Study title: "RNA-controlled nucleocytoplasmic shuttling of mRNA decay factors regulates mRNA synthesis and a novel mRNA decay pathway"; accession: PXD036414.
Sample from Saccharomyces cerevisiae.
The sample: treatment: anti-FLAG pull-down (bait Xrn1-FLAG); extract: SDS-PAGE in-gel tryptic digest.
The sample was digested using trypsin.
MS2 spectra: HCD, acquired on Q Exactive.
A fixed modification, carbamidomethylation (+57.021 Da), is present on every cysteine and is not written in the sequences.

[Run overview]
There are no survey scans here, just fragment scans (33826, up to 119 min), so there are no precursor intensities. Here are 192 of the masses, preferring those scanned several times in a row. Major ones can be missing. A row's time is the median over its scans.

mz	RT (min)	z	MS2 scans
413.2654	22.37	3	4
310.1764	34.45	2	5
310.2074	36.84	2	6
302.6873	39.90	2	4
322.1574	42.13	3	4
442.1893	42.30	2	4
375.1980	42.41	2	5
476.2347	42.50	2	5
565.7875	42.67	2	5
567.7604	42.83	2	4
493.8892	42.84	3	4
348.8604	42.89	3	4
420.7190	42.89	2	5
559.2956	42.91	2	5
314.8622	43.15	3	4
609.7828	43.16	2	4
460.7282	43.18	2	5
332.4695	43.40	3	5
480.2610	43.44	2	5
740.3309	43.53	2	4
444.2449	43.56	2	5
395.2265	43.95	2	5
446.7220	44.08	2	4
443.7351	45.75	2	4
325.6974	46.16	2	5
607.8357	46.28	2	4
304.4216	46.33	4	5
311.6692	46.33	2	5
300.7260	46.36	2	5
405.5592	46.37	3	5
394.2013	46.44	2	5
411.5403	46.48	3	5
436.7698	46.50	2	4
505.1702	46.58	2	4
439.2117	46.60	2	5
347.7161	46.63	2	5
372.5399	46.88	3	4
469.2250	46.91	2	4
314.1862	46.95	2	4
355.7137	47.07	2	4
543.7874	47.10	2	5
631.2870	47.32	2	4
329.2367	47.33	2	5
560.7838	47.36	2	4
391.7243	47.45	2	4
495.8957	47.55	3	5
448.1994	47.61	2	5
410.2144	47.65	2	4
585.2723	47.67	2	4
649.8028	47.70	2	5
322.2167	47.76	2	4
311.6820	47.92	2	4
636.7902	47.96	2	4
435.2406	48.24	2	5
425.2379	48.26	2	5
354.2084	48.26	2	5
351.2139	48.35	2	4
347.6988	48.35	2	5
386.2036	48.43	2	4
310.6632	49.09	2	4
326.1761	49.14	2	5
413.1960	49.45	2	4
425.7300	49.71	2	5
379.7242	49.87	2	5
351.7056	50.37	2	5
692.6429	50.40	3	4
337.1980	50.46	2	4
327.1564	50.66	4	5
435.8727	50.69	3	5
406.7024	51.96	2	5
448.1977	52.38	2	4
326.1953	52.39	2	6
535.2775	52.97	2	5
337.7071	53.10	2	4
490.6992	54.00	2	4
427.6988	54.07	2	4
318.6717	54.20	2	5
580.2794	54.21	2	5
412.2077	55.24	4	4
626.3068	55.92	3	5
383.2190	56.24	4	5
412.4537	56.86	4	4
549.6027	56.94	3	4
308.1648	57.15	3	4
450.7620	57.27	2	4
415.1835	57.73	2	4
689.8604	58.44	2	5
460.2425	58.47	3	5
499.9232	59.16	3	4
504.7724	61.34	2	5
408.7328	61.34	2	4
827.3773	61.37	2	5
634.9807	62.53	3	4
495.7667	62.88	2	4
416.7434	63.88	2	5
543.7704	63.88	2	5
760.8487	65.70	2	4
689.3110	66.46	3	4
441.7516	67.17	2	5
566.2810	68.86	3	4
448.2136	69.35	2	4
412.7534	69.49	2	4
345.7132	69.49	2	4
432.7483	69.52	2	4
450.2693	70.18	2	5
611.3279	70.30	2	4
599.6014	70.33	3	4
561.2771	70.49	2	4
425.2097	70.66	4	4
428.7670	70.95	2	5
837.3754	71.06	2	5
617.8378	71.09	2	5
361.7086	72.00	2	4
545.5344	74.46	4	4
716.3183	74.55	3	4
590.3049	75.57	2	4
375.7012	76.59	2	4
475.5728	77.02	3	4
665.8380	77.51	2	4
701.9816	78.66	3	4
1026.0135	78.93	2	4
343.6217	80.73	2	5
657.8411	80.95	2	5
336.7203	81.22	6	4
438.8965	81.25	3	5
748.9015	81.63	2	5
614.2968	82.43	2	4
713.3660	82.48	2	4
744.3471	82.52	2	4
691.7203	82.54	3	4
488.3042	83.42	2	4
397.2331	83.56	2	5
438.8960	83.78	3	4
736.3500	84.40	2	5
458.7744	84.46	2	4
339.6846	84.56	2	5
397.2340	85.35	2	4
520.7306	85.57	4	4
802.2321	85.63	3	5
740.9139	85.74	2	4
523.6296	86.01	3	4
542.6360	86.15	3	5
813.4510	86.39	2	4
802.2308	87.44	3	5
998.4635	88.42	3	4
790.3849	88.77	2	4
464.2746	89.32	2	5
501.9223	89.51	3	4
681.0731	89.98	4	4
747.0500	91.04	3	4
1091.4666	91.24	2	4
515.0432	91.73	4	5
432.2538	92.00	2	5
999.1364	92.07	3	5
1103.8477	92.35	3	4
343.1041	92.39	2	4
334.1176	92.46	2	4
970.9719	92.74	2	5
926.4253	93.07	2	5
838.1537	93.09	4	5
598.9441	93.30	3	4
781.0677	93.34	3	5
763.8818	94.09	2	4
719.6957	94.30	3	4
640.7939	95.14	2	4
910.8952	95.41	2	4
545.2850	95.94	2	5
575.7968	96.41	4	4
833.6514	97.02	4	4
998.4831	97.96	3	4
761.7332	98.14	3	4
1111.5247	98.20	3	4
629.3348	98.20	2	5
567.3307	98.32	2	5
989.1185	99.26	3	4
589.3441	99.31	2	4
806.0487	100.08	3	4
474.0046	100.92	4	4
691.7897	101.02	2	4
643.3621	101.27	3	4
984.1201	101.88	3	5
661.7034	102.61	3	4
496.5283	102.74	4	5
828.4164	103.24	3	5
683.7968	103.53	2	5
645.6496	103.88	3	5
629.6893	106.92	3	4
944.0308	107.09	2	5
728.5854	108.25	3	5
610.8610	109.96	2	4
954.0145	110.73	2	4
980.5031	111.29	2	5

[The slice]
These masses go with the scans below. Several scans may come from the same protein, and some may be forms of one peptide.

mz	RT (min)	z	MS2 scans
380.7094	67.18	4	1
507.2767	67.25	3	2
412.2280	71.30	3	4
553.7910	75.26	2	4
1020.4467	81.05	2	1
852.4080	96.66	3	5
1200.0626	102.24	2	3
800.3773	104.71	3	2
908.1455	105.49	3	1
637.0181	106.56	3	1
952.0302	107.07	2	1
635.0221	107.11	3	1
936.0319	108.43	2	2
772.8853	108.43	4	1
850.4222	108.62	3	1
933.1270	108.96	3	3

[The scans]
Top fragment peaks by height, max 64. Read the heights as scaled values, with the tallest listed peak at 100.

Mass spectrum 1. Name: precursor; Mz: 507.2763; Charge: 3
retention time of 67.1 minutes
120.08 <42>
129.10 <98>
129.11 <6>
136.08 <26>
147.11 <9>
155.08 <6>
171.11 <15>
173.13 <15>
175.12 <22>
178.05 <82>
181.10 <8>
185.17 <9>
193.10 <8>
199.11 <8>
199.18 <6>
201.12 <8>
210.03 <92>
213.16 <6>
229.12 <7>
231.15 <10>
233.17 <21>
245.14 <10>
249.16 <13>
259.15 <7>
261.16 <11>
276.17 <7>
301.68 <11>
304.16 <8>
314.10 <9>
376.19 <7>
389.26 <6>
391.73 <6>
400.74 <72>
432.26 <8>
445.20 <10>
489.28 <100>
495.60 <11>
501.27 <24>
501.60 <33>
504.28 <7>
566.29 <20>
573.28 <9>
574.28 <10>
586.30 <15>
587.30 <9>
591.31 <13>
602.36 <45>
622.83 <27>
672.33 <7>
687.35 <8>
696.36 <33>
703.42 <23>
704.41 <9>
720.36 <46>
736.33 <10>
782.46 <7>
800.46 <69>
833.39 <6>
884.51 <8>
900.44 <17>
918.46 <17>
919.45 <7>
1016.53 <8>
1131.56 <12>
Rank 1: KFLDSEPTIGKER
Confidence in the match: 99%
Alternative assignments: n/a
From: 5'-3' exoribonuclease 1 (XRN1, P22147)
Explained peaks: {"y1": 175.12, "y2": 304.16, "y3": 432.26, "y4": 489.28, "y4²⁺": 245.14, "y5": 602.36, "y5²⁺": 301.68, "y7": 800.46, "y7²⁺": 400.74, "y9": 1016.53, "y10": 1131.56, "y10²⁺": 566.29, "y11²⁺": 622.83, "y12²⁺": 696.36, "b2": 276.17, "b3": 389.26, "b4": 504.28, "b5": 591.31, "b6": 720.36, "b8": 918.46, "y7-H2O": 782.46, "y7-H2O²⁺": 391.73, "y12-H2O²⁺": 687.35, "b2-NH3": 259.15, "b8-H2O": 900.44, "precursor-H2O³⁺": 501.27, "precursor-NH3³⁺": 501.60, "int IG": 171.11, "int PT-H2O": 181.10, "int PT": 199.11, "int LD-CO": 201.12, "int LD": 229.12, "int FL-CO": 233.17, "int FL": 261.16, "int FLD": 376.19, "imm F": 120.08, "imm R": 129.11}

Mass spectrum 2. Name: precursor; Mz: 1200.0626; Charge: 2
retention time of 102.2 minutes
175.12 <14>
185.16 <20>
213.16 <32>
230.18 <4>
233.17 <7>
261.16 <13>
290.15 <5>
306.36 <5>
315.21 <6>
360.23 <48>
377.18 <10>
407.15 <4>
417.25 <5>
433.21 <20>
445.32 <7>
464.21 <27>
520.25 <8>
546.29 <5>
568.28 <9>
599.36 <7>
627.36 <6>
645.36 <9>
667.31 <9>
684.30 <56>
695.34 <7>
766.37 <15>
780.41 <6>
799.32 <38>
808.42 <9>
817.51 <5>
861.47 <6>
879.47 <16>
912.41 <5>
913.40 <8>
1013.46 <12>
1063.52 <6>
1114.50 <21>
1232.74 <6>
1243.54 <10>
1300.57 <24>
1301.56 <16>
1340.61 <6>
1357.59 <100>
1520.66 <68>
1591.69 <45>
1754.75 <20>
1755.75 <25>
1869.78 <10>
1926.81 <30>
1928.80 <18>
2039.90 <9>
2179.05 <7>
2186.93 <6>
Rank 1: VIFLGDYAYGGETTIDGYSSDR
Confidence in the match: 99%
Alternative assignments: n/a
From: 5'-3' exoribonuclease 1 (XRN1, P22147)
Explained peaks: {"y1": 175.12, "y2": 290.15, "y3": 377.18, "y4": 464.21, "y6": 684.30, "y7": 799.32, "y8": 912.41, "y9": 1013.46, "y10": 1114.50, "y11": 1243.54, "y12": 1300.57, "y13": 1357.59, "y14": 1520.66, "y15": 1591.69, "y16": 1754.75, "y17": 1869.78, "y18": 1926.81, "b2": 213.16, "b3": 360.23, "b6": 645.36, "b7": 808.42, "b8": 879.47, "a2": 185.16, "int IF-CO": 233.17, "int IF": 261.16, "int FLGD": 433.21, "y16 isotope": 1755.75}

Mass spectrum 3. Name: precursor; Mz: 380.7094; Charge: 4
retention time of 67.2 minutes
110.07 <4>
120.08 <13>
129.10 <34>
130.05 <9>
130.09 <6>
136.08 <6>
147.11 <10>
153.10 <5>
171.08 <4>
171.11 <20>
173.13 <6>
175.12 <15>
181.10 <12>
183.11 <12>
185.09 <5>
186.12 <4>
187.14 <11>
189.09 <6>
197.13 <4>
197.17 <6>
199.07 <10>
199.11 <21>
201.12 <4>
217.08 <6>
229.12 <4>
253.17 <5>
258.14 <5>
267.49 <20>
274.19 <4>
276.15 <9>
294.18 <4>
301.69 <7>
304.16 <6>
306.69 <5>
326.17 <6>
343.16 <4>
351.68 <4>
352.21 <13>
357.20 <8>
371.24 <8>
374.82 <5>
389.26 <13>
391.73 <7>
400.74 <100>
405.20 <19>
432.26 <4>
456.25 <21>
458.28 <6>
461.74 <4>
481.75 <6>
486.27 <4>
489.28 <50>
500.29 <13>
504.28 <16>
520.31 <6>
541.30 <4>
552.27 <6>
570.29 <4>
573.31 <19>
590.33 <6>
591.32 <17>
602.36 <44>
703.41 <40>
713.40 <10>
The same neutral mass as scan 1, in a different charge state and at about the same time. Shared peaks include that scan's b5, y1, y2, y3, y4, y5, y5²⁺ and y7²⁺.
Rank 1: KFLDSEPTIGKER
Confidence in the match: 99%
Alternative assignments: n/a
From: 5'-3' exoribonuclease 1 (XRN1, P22147)
Explained peaks: {"y1": 175.12, "y2": 304.16, "y3": 432.26, "y4": 489.28, "y5": 602.36, "y5²⁺": 301.69, "y6": 703.41, "y6²⁺": 352.21, "y7²⁺": 400.74, "y7³⁺": 267.49, "b3": 389.26, "b4": 504.28, "b5": 591.32, "y7-H2O²⁺": 391.73, "y8-H2O²⁺": 456.25, "b3-H2O": 371.24, "b3-H2O²⁺": 186.12, "b4-H2O": 486.27, "b5-H2O": 573.31, "b6-H2O²⁺": 351.68, "int IG": 171.11, "int PT-H2O": 181.10, "int SE-CO": 189.09, "int SE-H2O": 199.07, "int PT": 199.11, "int LD-CO": 201.12, "int SE": 217.08, "int LD": 229.12, "imm F": 120.08}

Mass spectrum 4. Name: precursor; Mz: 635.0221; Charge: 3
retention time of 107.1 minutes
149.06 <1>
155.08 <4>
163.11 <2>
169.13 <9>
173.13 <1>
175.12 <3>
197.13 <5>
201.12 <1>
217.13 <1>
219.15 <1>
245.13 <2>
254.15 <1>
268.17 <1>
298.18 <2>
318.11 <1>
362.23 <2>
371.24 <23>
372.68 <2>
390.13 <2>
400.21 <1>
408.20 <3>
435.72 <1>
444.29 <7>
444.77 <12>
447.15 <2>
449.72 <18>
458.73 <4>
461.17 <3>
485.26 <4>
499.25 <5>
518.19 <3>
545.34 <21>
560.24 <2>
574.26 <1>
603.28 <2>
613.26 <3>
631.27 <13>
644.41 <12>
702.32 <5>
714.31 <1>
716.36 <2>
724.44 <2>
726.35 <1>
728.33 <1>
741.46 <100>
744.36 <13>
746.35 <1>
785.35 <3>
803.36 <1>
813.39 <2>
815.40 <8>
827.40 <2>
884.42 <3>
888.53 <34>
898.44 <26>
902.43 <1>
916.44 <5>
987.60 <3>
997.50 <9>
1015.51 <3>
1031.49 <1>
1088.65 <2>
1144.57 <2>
Rank 1: IGPM[+31.9898]EAIATVFPVTGLVR
Confidence in the match: 85%
Alternative assignments: n/a
From: 5'-3' exoribonuclease 1 (XRN1, P22147)
Explained peaks: {"y1": 175.12, "y4": 444.29, "y5": 545.34, "y6": 644.41, "y7": 741.46, "y7²⁺": 371.24, "y8": 888.53, "y8²⁺": 444.77, "y9": 987.60, "y10": 1088.65, "b3": 268.17, "b5": 560.24, "b6": 631.27, "b7": 744.36, "b8": 815.40, "b9": 916.44, "b10": 1015.51, "y7-NH3": 724.44, "y7-H2O²⁺": 362.23, "b6-H2O": 613.26, "b7-H2O": 726.35, "b9-H2O": 898.44, "b10-H2O": 997.50, "b11-H2O": 1144.57, "a6": 603.28, "a7": 716.36, "int GP": 155.08, "int PV-CO": 169.13, "int TV-CO": 173.13, "int PV": 197.13, "int TV": 201.12, "int FP-CO": 217.13, "int FP": 245.13, "int PVT": 298.18, "int GPM[+31.9898]": 318.11, "int PM[+31.9898]E": 390.13, "int GPM[+31.9898]E": 447.15, "int PM[+31.9898]EA": 461.17, "int PM[+31.9898]EAI": 574.26}

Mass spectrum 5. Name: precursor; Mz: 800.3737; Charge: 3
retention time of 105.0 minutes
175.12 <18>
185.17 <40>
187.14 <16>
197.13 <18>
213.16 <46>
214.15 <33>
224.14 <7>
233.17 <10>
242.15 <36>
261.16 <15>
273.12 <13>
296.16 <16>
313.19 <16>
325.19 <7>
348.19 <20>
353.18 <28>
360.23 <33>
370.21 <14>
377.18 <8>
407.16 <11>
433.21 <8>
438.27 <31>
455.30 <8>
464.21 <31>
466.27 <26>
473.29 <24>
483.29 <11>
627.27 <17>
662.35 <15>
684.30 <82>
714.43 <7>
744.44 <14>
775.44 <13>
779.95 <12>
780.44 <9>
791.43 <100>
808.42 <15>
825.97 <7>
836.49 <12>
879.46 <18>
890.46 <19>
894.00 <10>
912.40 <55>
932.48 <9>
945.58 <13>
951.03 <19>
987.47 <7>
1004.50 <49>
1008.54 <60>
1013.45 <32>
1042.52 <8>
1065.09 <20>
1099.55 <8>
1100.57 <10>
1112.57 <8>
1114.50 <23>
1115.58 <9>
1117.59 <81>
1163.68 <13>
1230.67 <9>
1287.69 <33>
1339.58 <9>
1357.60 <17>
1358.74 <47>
Same neutral mass as scan 2, in a different charge state, but 3 min later. Recurring here: that scan's y1, y3, y4, y6, y8, y9, y10 and y13.
Rank 1: VIFLGDYAYGGETTIDGYSSDR
Confidence in the match: 99%
Alternative assignments: n/a
From: 5'-3' exoribonuclease 1 (XRN1, P22147)
Explained peaks: {"y1": 175.12, "y3": 377.18, "y4": 464.21, "y5": 627.27, "y6": 684.30, "y8": 912.40, "y9": 1013.45, "y10": 1114.50, "y13": 1357.60, "b2": 213.16, "b3": 360.23, "b7": 808.42, "b8": 879.46, "b9": 1042.52, "b10": 1099.55, "y2-NH3": 273.12, "y13-H2O": 1339.58, "b4-H2O": 455.30, "a2": 185.17, "int GDYA": 407.16, "int FLGD": 433.21}

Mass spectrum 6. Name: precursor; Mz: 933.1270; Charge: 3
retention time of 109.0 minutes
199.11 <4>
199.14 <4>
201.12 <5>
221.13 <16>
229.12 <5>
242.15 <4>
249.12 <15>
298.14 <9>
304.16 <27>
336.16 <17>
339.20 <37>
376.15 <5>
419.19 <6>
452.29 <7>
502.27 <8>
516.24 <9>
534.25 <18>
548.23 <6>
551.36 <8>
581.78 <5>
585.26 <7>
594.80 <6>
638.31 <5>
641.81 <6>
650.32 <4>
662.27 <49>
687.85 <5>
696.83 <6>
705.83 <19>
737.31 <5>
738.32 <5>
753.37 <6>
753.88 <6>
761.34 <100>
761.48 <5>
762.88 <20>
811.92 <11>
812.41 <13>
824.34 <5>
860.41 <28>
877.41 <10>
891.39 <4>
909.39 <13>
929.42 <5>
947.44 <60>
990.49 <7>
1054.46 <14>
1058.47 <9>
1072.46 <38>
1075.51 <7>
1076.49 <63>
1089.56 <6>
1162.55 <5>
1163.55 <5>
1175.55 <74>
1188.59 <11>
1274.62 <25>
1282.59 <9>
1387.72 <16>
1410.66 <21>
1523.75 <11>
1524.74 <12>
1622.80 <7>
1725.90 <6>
Rank 1: TFSPTPDYYPLQLVVESVVNEDER
Confidence in the match: 99%
Alternative assignments: n/a
From: 5'-3' exoribonuclease 1 (XRN1, P22147)
Explained peaks: {"y2": 304.16, "y3": 419.19, "y4": 548.23, "y5": 662.27, "y6": 761.34, "y7": 860.41, "y8": 947.44, "y9": 1076.49, "y10": 1175.55, "y11": 1274.62, "y12": 1387.72, "y15": 1725.90, "b2": 249.12, "b3": 336.16, "b5": 534.25, "b8": 909.39, "b9": 1072.46, "b11": 1282.59, "b12": 1410.66, "b13": 1523.75, "b14": 1622.80, "y8-H2O": 929.42, "y9-H2O": 1058.47, "b5-H2O": 516.24, "b8-H2O": 891.39, "b9-H2O": 1054.46, "a2": 221.13, "int PT": 199.11, "int VV": 199.14, "int VE-CO": 201.12, "int VE": 229.12, "int LQ": 242.15, "int PLQ": 339.20, "int PDY": 376.15, "int PLQL": 452.29, "int YPLQ": 502.27, "int PLQLV": 551.36}

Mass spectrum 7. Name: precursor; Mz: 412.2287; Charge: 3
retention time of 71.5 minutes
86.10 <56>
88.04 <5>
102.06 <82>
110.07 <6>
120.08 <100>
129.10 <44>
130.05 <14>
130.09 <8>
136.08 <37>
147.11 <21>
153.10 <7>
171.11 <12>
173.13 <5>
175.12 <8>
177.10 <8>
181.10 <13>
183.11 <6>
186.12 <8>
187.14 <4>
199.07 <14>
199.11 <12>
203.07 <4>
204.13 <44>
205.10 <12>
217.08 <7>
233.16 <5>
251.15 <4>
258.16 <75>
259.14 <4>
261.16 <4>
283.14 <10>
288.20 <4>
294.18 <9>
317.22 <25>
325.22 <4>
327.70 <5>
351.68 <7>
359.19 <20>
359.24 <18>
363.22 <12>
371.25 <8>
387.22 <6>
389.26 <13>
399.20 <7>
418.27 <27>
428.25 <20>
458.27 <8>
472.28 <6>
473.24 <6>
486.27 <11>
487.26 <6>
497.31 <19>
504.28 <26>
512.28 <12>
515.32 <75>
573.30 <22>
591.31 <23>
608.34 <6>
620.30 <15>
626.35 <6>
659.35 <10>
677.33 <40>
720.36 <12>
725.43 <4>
Compared with scan 1, the neutral mass is about 285.14 Da lighter. Recurring here: that scan's b3, b4, b5 and b6. Shifted by that mass, divided by the ion's charge: scan 1's y3 to 147.11 (y1 here), y4 to 204.13 (y2 here), y5 to 317.22 (y3 here), y7 to 515.32 (y5 here), y7²⁺ to 258.16 (y5²⁺ here).
Rank 1: KFLDSEPTIGK
Confidence in the match: 99%
Alternative assignments: n/a
From: 5'-3' exoribonuclease 1 (XRN1, P22147)
Explained peaks: {"y1": 147.11, "y2": 204.13, "y3": 317.22, "y4": 418.27, "y5": 515.32, "y5²⁺": 258.16, "b3": 389.26, "b4": 504.28, "b5": 591.31, "b6": 720.36, "y1-H2O": 129.10, "y1-NH3": 130.09, "y5-H2O": 497.31, "y6-H2O": 626.35, "b2-NH3": 259.14, "b3-H2O": 371.25, "b3-H2O²⁺": 186.12, "b4-H2O": 486.27, "b5-H2O": 573.30, "b6-H2O²⁺": 351.68, "int IG": 171.11, "int PT-H2O": 181.10, "int SE-H2O": 199.07, "int PT": 199.11, "int DS": 203.07, "int SE": 217.08, "int FL-CO": 233.16, "int FL": 261.16, "imm L/I": 86.10, "imm D": 88.04, "imm E": 102.06, "imm F": 120.08}

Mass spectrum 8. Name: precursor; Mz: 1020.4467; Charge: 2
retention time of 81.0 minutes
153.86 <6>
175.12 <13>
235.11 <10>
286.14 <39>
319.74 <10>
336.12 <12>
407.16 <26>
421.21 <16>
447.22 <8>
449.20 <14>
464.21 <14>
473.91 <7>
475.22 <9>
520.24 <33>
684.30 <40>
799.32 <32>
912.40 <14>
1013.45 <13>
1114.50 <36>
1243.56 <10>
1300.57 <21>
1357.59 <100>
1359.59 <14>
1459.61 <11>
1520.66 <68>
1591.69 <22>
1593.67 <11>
Against scan 5, the neutral mass is about 359.22 Da lighter. The peaks in common include scan 5's y1, y4, y6, y8, y9, y10 and y13. Moved by the same mass: that scan's b7 to 449.20 (b4 here), b8 to 520.24 (b5 here).
Rank 1: LGDYAYGGETTIDGYSSDR
Confidence in the match: 99%
Alternative assignments: n/a
From: 5'-3' exoribonuclease 1 (XRN1, P22147)
Explained peaks: {"y1": 175.12, "y4": 464.21, "y6": 684.30, "y7": 799.32, "y8": 912.40, "y9": 1013.45, "y10": 1114.50, "y11": 1243.56, "y12": 1300.57, "y13": 1357.59, "y14": 1520.66, "y15": 1591.69, "b3": 286.14, "b4": 449.20, "b5": 520.24, "a4": 421.21, "int YA": 235.11, "int GDY": 336.12, "int GDYA": 407.16}

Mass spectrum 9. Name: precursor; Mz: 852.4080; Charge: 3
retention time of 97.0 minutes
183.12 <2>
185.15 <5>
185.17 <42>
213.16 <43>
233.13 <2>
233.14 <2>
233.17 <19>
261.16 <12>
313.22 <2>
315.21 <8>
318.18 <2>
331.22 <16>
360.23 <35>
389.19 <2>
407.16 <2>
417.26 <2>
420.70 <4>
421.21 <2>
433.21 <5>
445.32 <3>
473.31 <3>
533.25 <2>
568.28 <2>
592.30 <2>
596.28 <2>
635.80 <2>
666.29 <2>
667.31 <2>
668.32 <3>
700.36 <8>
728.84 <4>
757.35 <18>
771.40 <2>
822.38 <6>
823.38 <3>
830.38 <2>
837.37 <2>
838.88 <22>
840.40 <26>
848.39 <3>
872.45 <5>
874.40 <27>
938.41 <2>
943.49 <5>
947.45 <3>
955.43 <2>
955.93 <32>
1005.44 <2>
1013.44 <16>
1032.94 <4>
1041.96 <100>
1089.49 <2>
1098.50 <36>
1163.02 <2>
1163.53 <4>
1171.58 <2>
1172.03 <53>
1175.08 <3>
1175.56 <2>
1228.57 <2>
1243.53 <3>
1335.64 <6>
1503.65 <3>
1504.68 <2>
Compared with scan 5, the neutral mass is about 156.10 Da heavier. Recurring here: that scan's b3. Moved by the same mass: scan 5's y1 to 331.22 (y2 here), y6 to 840.40 (y7 here).
Rank 1: VIFLGDYAYGGETTIDGYSSDRR
Confidence in the match: 99%
Alternative assignments: n/a
From: 5'-3' exoribonuclease 1 (XRN1, P22147)
Explained peaks: {"y2": 331.22, "y7": 840.40, "y7²⁺": 420.70, "y11²⁺": 635.80, "y13²⁺": 728.84, "y14²⁺": 757.35, "y15²⁺": 838.88, "y16²⁺": 874.40, "y17²⁺": 955.93, "y18²⁺": 1013.44, "y19²⁺": 1041.96, "y20²⁺": 1098.50, "y21²⁺": 1172.03, "y22²⁺": 1228.57, "b3": 360.23, "b4": 473.31, "y7-H2O": 822.38, "y19-H2O²⁺": 1032.94, "y20-H2O²⁺": 1089.49, "y21-H2O²⁺": 1163.02, "a4": 445.32, "int FLG": 318.18, "int FLGD": 433.21}

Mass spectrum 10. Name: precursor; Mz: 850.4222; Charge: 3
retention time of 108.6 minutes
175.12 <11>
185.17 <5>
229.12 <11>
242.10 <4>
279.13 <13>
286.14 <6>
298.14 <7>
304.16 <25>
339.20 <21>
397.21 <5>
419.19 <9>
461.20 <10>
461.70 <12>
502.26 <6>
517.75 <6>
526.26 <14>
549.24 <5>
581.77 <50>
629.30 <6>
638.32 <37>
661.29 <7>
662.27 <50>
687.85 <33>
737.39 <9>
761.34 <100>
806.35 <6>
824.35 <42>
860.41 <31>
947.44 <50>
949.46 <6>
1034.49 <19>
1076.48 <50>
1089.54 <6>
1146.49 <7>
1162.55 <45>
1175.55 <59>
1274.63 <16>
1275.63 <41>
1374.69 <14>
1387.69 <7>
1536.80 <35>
Against scan 6, the neutral mass is about 248.11 Da lighter. The peaks in common include that scan's y5, y6, y7, y8, y9, y10, y11 and y12. Moved by the same mass: scan 6's b5 to 286.14 (b3 here), b8 to 661.29 (b6 here), b9 to 824.35 (b7 here), b11 to 1034.49 (b9 here), b12 to 1162.55 (b10 here).
Rank 1: SPTPDYYPLQLVVESVVNEDER
Confidence in the match: 95%
Alternative assignments: n/a
From: 5'-3' exoribonuclease 1 (XRN1, P22147)
Explained peaks: {"y1": 175.12, "y2": 304.16, "y3": 419.19, "y5": 662.27, "y6": 761.34, "y7": 860.41, "y8": 947.44, "y9": 1076.48, "y10": 1175.55, "y11": 1274.63, "y12": 1387.69, "b3": 286.14, "b6": 661.29, "b7": 824.35, "b9": 1034.49, "b10": 1162.55, "b11": 1275.63, "b12": 1374.69, "y11-NH3²⁺": 629.30, "b7-H2O": 806.35, "int VE": 229.12, "int PLQ": 339.20, "int YPLQ": 502.26}

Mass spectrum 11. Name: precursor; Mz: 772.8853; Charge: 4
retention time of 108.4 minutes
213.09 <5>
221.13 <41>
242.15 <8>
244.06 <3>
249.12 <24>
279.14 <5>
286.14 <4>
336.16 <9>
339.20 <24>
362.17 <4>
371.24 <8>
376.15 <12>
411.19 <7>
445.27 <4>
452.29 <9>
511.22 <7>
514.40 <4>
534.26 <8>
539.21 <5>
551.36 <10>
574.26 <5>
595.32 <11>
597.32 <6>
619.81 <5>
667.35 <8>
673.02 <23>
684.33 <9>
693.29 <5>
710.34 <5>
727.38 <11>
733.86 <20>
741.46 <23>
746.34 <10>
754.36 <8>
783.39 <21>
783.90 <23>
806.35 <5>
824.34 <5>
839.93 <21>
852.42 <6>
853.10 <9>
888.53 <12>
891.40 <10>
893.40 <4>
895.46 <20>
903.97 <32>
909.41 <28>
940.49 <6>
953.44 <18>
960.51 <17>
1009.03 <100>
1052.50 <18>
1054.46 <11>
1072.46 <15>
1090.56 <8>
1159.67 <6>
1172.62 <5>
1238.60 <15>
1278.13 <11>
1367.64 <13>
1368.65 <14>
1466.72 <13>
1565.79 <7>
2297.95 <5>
Against scan 6, this peptide measures about 291.15 Da heavier. Recurring here: that scan's b2, b3, b5, b8 and b9. Moved by the same mass: scan 6's y2 to 595.32 (y4 here), y3 to 710.34 (y5 here), y5 to 953.44 (y7 here), y6 to 1052.50 (y8 here), y8 to 1238.60 (y10 here).
Rank 1: TFSPTPDYYPLQLVVESVVNEDERYK
Confidence in the match: 99%
Alternative assignments: n/a
From: 5'-3' exoribonuclease 1 (XRN1, P22147)
Explained peaks: {"y4": 595.32, "y5": 710.34, "y7": 953.44, "y8": 1052.50, "y10": 1238.60, "y10²⁺": 619.81, "y11": 1367.64, "y11²⁺": 684.33, "y12": 1466.72, "y12²⁺": 733.86, "y13": 1565.79, "y13²⁺": 783.39, "y14²⁺": 839.93, "y15²⁺": 903.97, "y16²⁺": 960.51, "y17²⁺": 1009.03, "y17³⁺": 673.02, "y18²⁺": 1090.56, "y18³⁺": 727.38, "y21²⁺": 1278.13, "y21³⁺": 852.42, "b2": 249.12, "b3": 336.16, "b5": 534.26, "b7": 746.34, "b8": 909.41, "b9": 1072.46, "y6-H2O²⁺": 411.19, "y15-NH3²⁺": 895.46, "y23-NH3²⁺": 1368.65, "b8-H2O": 891.40, "b9-H2O": 1054.46, "a2": 221.13, "int PD": 213.09, "int LQ": 242.15, "int SPT": 286.14, "int PLQ": 339.20, "int PDY": 376.15, "int PLQL": 452.29, "int PDYY": 539.21, "int PLQLV": 551.36, "y13²⁺ isotope": 783.90}

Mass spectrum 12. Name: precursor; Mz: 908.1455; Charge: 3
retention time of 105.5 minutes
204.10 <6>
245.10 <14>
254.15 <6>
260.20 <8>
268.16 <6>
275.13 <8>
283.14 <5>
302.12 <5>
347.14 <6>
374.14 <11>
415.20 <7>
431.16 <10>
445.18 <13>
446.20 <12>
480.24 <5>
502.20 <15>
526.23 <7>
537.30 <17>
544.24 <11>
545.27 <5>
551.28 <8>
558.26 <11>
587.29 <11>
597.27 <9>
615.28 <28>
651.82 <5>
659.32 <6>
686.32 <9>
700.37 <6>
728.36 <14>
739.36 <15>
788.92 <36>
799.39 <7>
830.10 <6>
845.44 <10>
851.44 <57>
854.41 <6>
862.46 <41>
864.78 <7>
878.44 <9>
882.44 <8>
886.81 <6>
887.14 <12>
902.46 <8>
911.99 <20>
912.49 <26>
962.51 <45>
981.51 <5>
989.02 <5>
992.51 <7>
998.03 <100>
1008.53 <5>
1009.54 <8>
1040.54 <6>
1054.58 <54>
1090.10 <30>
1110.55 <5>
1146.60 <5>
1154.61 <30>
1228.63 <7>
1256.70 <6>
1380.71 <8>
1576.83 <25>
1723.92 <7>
Rank 1: IGPM[+15.9949]EAIATVFPVTGLVRDSDGGYIK
Confidence in the match: 99%
Alternative assignments: n/a
From: 5'-3' exoribonuclease 1 (XRN1, P22147)
Explained peaks: {"y2": 260.20, "y5": 537.30, "y7": 739.36, "y13": 1380.71, "y15": 1576.83, "y15²⁺": 788.92, "y16": 1723.92, "y16²⁺": 862.46, "y17²⁺": 911.99, "y18²⁺": 962.51, "y19²⁺": 998.03, "y20²⁺": 1054.58, "y21²⁺": 1090.10, "y22²⁺": 1154.61, "y24³⁺": 851.44, "b3": 268.16, "b4": 415.20, "b5": 544.24, "b6": 615.28, "b7": 728.36, "b8": 799.39, "b11": 1146.60, "y19-H2O²⁺": 989.02, "b5-CH4SO": 480.24, "b5-H2O": 526.23, "b6-H2O": 597.27, "b9-H2O": 882.44, "b10-H2O": 981.51, "a6": 587.29, "a7": 700.37, "precursor-CH4SO³⁺": 886.81, "precursor-NH3³⁺": 902.46, "int PM[+15.9949]": 245.10, "int GPM[+15.9949]": 302.12, "int PM[+15.9949]E": 374.14, "int GPM[+15.9949]E": 431.16, "int PM[+15.9949]EA": 445.18, "int PM[+15.9949]EAI": 558.26, "precursor-CH4SO³⁺ isotope": 887.14, "y17²⁺ isotope": 912.49}

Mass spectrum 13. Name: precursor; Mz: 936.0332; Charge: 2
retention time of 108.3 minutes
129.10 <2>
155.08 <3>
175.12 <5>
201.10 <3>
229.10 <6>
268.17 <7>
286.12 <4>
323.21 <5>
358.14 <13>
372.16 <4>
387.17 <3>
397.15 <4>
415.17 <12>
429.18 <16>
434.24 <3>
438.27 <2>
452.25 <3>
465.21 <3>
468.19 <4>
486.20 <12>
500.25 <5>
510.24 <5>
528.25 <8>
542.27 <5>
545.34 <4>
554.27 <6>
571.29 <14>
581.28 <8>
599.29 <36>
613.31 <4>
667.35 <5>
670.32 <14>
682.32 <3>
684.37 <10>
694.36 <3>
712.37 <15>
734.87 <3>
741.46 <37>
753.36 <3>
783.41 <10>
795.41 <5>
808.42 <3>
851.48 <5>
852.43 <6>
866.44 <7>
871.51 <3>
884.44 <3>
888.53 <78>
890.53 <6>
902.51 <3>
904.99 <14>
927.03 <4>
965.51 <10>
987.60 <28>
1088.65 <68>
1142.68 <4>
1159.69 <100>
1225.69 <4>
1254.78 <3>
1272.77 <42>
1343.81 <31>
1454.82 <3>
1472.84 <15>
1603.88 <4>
Against scan 4, the neutral mass is about 31.99 Da lighter. Recurring here: that scan's b3, y1, y5, y7, y8, y9 and y10. Shifted by that mass: scan 4's b5 to 528.25, b6 to 599.29, b7 to 712.37, b8 to 783.41.
Rank 1: IGPMEAIATVFPVTGLVR
Confidence in the match: 90%
Alternative assignments: n/a
From: 5'-3' exoribonuclease 1 (XRN1, P22147)
Explained peaks: {"y1": 175.12, "y5": 545.34, "y7": 741.46, "y8": 888.53, "y9": 987.60, "y10": 1088.65, "y11": 1159.69, "y12": 1272.77, "y13": 1343.81, "y14": 1472.84, "y15": 1603.88, "b3": 268.17, "b5": 528.25, "b6": 599.29, "b7": 712.37, "b8": 783.41, "y8-NH3": 871.51, "b5-H2O": 510.24, "b6-H2O": 581.28, "b7-H2O": 694.36, "b9-H2O": 866.44, "b10-H2O": 965.51, "a5": 500.25, "a6": 571.29, "a7": 684.37, "precursor-H2O²⁺": 927.03, "int GP": 155.08, "int PM-CO": 201.10, "int PM": 229.10, "int GPM": 286.12, "int PME": 358.14, "int GPME": 415.17, "int PMEA": 429.18, "int PMEAI": 542.27}

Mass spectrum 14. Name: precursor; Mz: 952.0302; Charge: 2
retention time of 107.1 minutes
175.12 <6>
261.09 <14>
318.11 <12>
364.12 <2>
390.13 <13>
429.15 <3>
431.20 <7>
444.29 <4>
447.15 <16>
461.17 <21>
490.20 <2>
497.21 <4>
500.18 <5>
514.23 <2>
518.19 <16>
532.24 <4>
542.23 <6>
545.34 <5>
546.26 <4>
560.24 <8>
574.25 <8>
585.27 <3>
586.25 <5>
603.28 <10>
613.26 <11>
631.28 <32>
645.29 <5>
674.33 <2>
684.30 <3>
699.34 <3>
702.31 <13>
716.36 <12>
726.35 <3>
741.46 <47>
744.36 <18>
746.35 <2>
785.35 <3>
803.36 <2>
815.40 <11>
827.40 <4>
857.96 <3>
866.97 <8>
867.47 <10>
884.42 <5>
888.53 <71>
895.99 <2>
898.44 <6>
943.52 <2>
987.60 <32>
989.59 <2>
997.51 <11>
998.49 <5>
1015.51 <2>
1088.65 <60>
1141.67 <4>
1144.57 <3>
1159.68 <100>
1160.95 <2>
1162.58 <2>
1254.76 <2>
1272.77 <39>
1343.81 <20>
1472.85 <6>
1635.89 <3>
The same neutral mass as scan 4, in a different charge state and at about the same time. Recurring here: that scan's b10, y1, y4, y5, y7, y8, y9 and y10.
Rank 1: IGPM[+31.9898]EAIATVFPVTGLVR
Confidence in the match: 90%
Alternative assignments: n/a
From: 5'-3' exoribonuclease 1 (XRN1, P22147)
Explained peaks: {"y1": 175.12, "y4": 444.29, "y5": 545.34, "y7": 741.46, "y8": 888.53, "y9": 987.60, "y10": 1088.65, "y11": 1159.68, "y12": 1272.77, "y13": 1343.81, "y14": 1472.85, "y15": 1635.89, "y16²⁺": 866.97, "b4": 431.20, "b5": 560.24, "b6": 631.28, "b7": 744.36, "b8": 815.40, "b10": 1015.51, "b11": 1162.58, "y11-H2O": 1141.67, "y12-H2O": 1254.76, "y16-H2O²⁺": 857.96, "b5-H2O": 542.23, "b6-H2O": 613.26, "b7-H2O": 726.35, "b9-H2O": 898.44, "b10-H2O": 997.51, "b11-H2O": 1144.57, "a5": 532.24, "a6": 603.28, "a7": 716.36, "precursor-NH3²⁺": 943.52, "int PM[+31.9898]": 261.09, "int GPM[+31.9898]": 318.11, "int M[+31.9898]EA": 364.12, "int PM[+31.9898]E": 390.13, "int GPM[+31.9898]E": 447.15, "int PM[+31.9898]EA": 461.17, "int PM[+31.9898]EAI": 574.25, "int PM[+31.9898]EAIA": 645.29, "y16²⁺ isotope": 867.47}

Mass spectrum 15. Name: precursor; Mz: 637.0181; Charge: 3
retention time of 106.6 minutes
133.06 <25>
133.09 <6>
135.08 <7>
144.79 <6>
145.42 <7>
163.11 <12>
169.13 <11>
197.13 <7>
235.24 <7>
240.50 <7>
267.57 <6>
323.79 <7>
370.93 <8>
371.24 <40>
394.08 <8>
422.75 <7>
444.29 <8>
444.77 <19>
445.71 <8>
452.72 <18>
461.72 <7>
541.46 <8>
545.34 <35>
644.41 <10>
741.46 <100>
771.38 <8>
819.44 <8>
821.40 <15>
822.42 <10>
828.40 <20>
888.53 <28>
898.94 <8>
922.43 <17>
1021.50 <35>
Rank 1: IGPM[+15.9949]EAIATVFPVTGLVR with a sodium ion in place of a proton (+21.982 Da) (unlocalised)
Confidence in the match: 40%
Alternative assignments: n/a
From: 5'-3' exoribonuclease 1 (XRN1, P22147), if the peptide is right
Explained peaks: {"y4": 444.29, "y5": 545.34, "y6": 644.41, "y7": 741.46, "y7²⁺": 371.24, "y8": 888.53, "y8²⁺": 444.77, "b8": 821.40, "b9": 922.43, "b10": 1021.50, "int PV-CO": 169.13, "int PV": 197.13}

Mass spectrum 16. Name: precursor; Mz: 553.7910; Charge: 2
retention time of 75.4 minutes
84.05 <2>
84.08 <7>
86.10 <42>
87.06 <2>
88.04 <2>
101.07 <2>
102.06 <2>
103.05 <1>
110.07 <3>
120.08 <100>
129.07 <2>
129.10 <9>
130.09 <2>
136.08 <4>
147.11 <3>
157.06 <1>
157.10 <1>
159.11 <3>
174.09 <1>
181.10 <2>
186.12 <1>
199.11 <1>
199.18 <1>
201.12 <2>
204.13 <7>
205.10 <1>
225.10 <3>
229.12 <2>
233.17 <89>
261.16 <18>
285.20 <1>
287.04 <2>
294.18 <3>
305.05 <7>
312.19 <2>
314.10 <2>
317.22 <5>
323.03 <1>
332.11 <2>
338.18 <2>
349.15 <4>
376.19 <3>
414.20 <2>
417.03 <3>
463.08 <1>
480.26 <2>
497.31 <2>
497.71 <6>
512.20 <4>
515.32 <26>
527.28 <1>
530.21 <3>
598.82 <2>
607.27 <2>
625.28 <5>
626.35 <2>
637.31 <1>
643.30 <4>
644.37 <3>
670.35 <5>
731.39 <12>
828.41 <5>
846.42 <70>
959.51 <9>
Compared with scan 7, the neutral mass is about 128.10 Da lighter. The peaks in common include that scan's y1, y2, y3 and y5. Shifted by that mass: that scan's b3 to 261.16 (b2 here), b4 to 376.19 (b3 here).
Rank 1: FLDSEPTIGK
Confidence in the match: 99%
Alternative assignments: n/a
From: 5'-3' exoribonuclease 1 (XRN1, P22147)
Explained peaks: {"y1": 147.11, "y2": 204.13, "y3": 317.22, "y5": 515.32, "y7": 731.39, "y8": 846.42, "y9": 959.51, "y9²⁺": 480.26, "b2": 261.16, "b3": 376.19, "y1-H2O": 129.10, "y1-NH3": 130.09, "y2-H2O": 186.12, "y5-H2O": 497.31, "y6-H2O": 626.35, "y8-H2O": 828.41, "a2": 233.17, "int PT-H2O": 181.10, "int PT": 199.11, "int LD-CO": 201.12, "int LD": 229.12, "int PTI-H2O": 294.18, "int PTI": 312.19, "int DSE-H2O": 314.10, "int DSE": 332.11, "imm E-H2O": 84.05, "imm K-NH3": 84.08, "imm L/I": 86.10, "imm D": 88.04, "imm E": 102.06, "imm F": 120.08}

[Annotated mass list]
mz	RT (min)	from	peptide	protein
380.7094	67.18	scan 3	KFLDSEPTIGKER	XRN1
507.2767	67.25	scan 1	KFLDSEPTIGKER	XRN1
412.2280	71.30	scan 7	KFLDSEPTIGK	XRN1
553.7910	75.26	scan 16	FLDSEPTIGK	XRN1
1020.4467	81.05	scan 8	LGDYAYGGETTIDGYSSDR	XRN1
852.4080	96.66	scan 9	VIFLGDYAYGGETTIDGYSSDRR	XRN1
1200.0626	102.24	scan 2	VIFLGDYAYGGETTIDGYSSDR	XRN1
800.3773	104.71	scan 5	VIFLGDYAYGGETTIDGYSSDR	XRN1
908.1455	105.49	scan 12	IGPM[+15.9949]EAIATVFPVTGLVRDSDGGYIK	XRN1
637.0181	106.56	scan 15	IGPM[+15.9949]EAIATVFPVTGLVR with a sodium ion in place of a proton (+21.982 Da) (unlocalised) (only a guess)	XRN1, if the peptide is right
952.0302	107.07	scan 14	IGPM[+31.9898]EAIATVFPVTGLVR	XRN1
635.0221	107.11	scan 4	IGPM[+31.9898]EAIATVFPVTGLVR	XRN1
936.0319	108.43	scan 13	IGPMEAIATVFPVTGLVR	XRN1
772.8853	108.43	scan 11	TFSPTPDYYPLQLVVESVVNEDERYK	XRN1
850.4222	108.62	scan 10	SPTPDYYPLQLVVESVVNEDER	XRN1
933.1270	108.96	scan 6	TFSPTPDYYPLQLVVESVVNEDER	XRN1

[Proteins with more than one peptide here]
- Scans 1, 2, 3, 4, 5, 6, 7, 8, 9, 10, 11, 12, 13, 14 and 16: 11 peptides of 5'-3' exoribonuclease 1 (XRN1, P22147). These scans cover residues 861-912, 929-951 and 959-971 of its 1528 residues. Scan 15 may belong here too.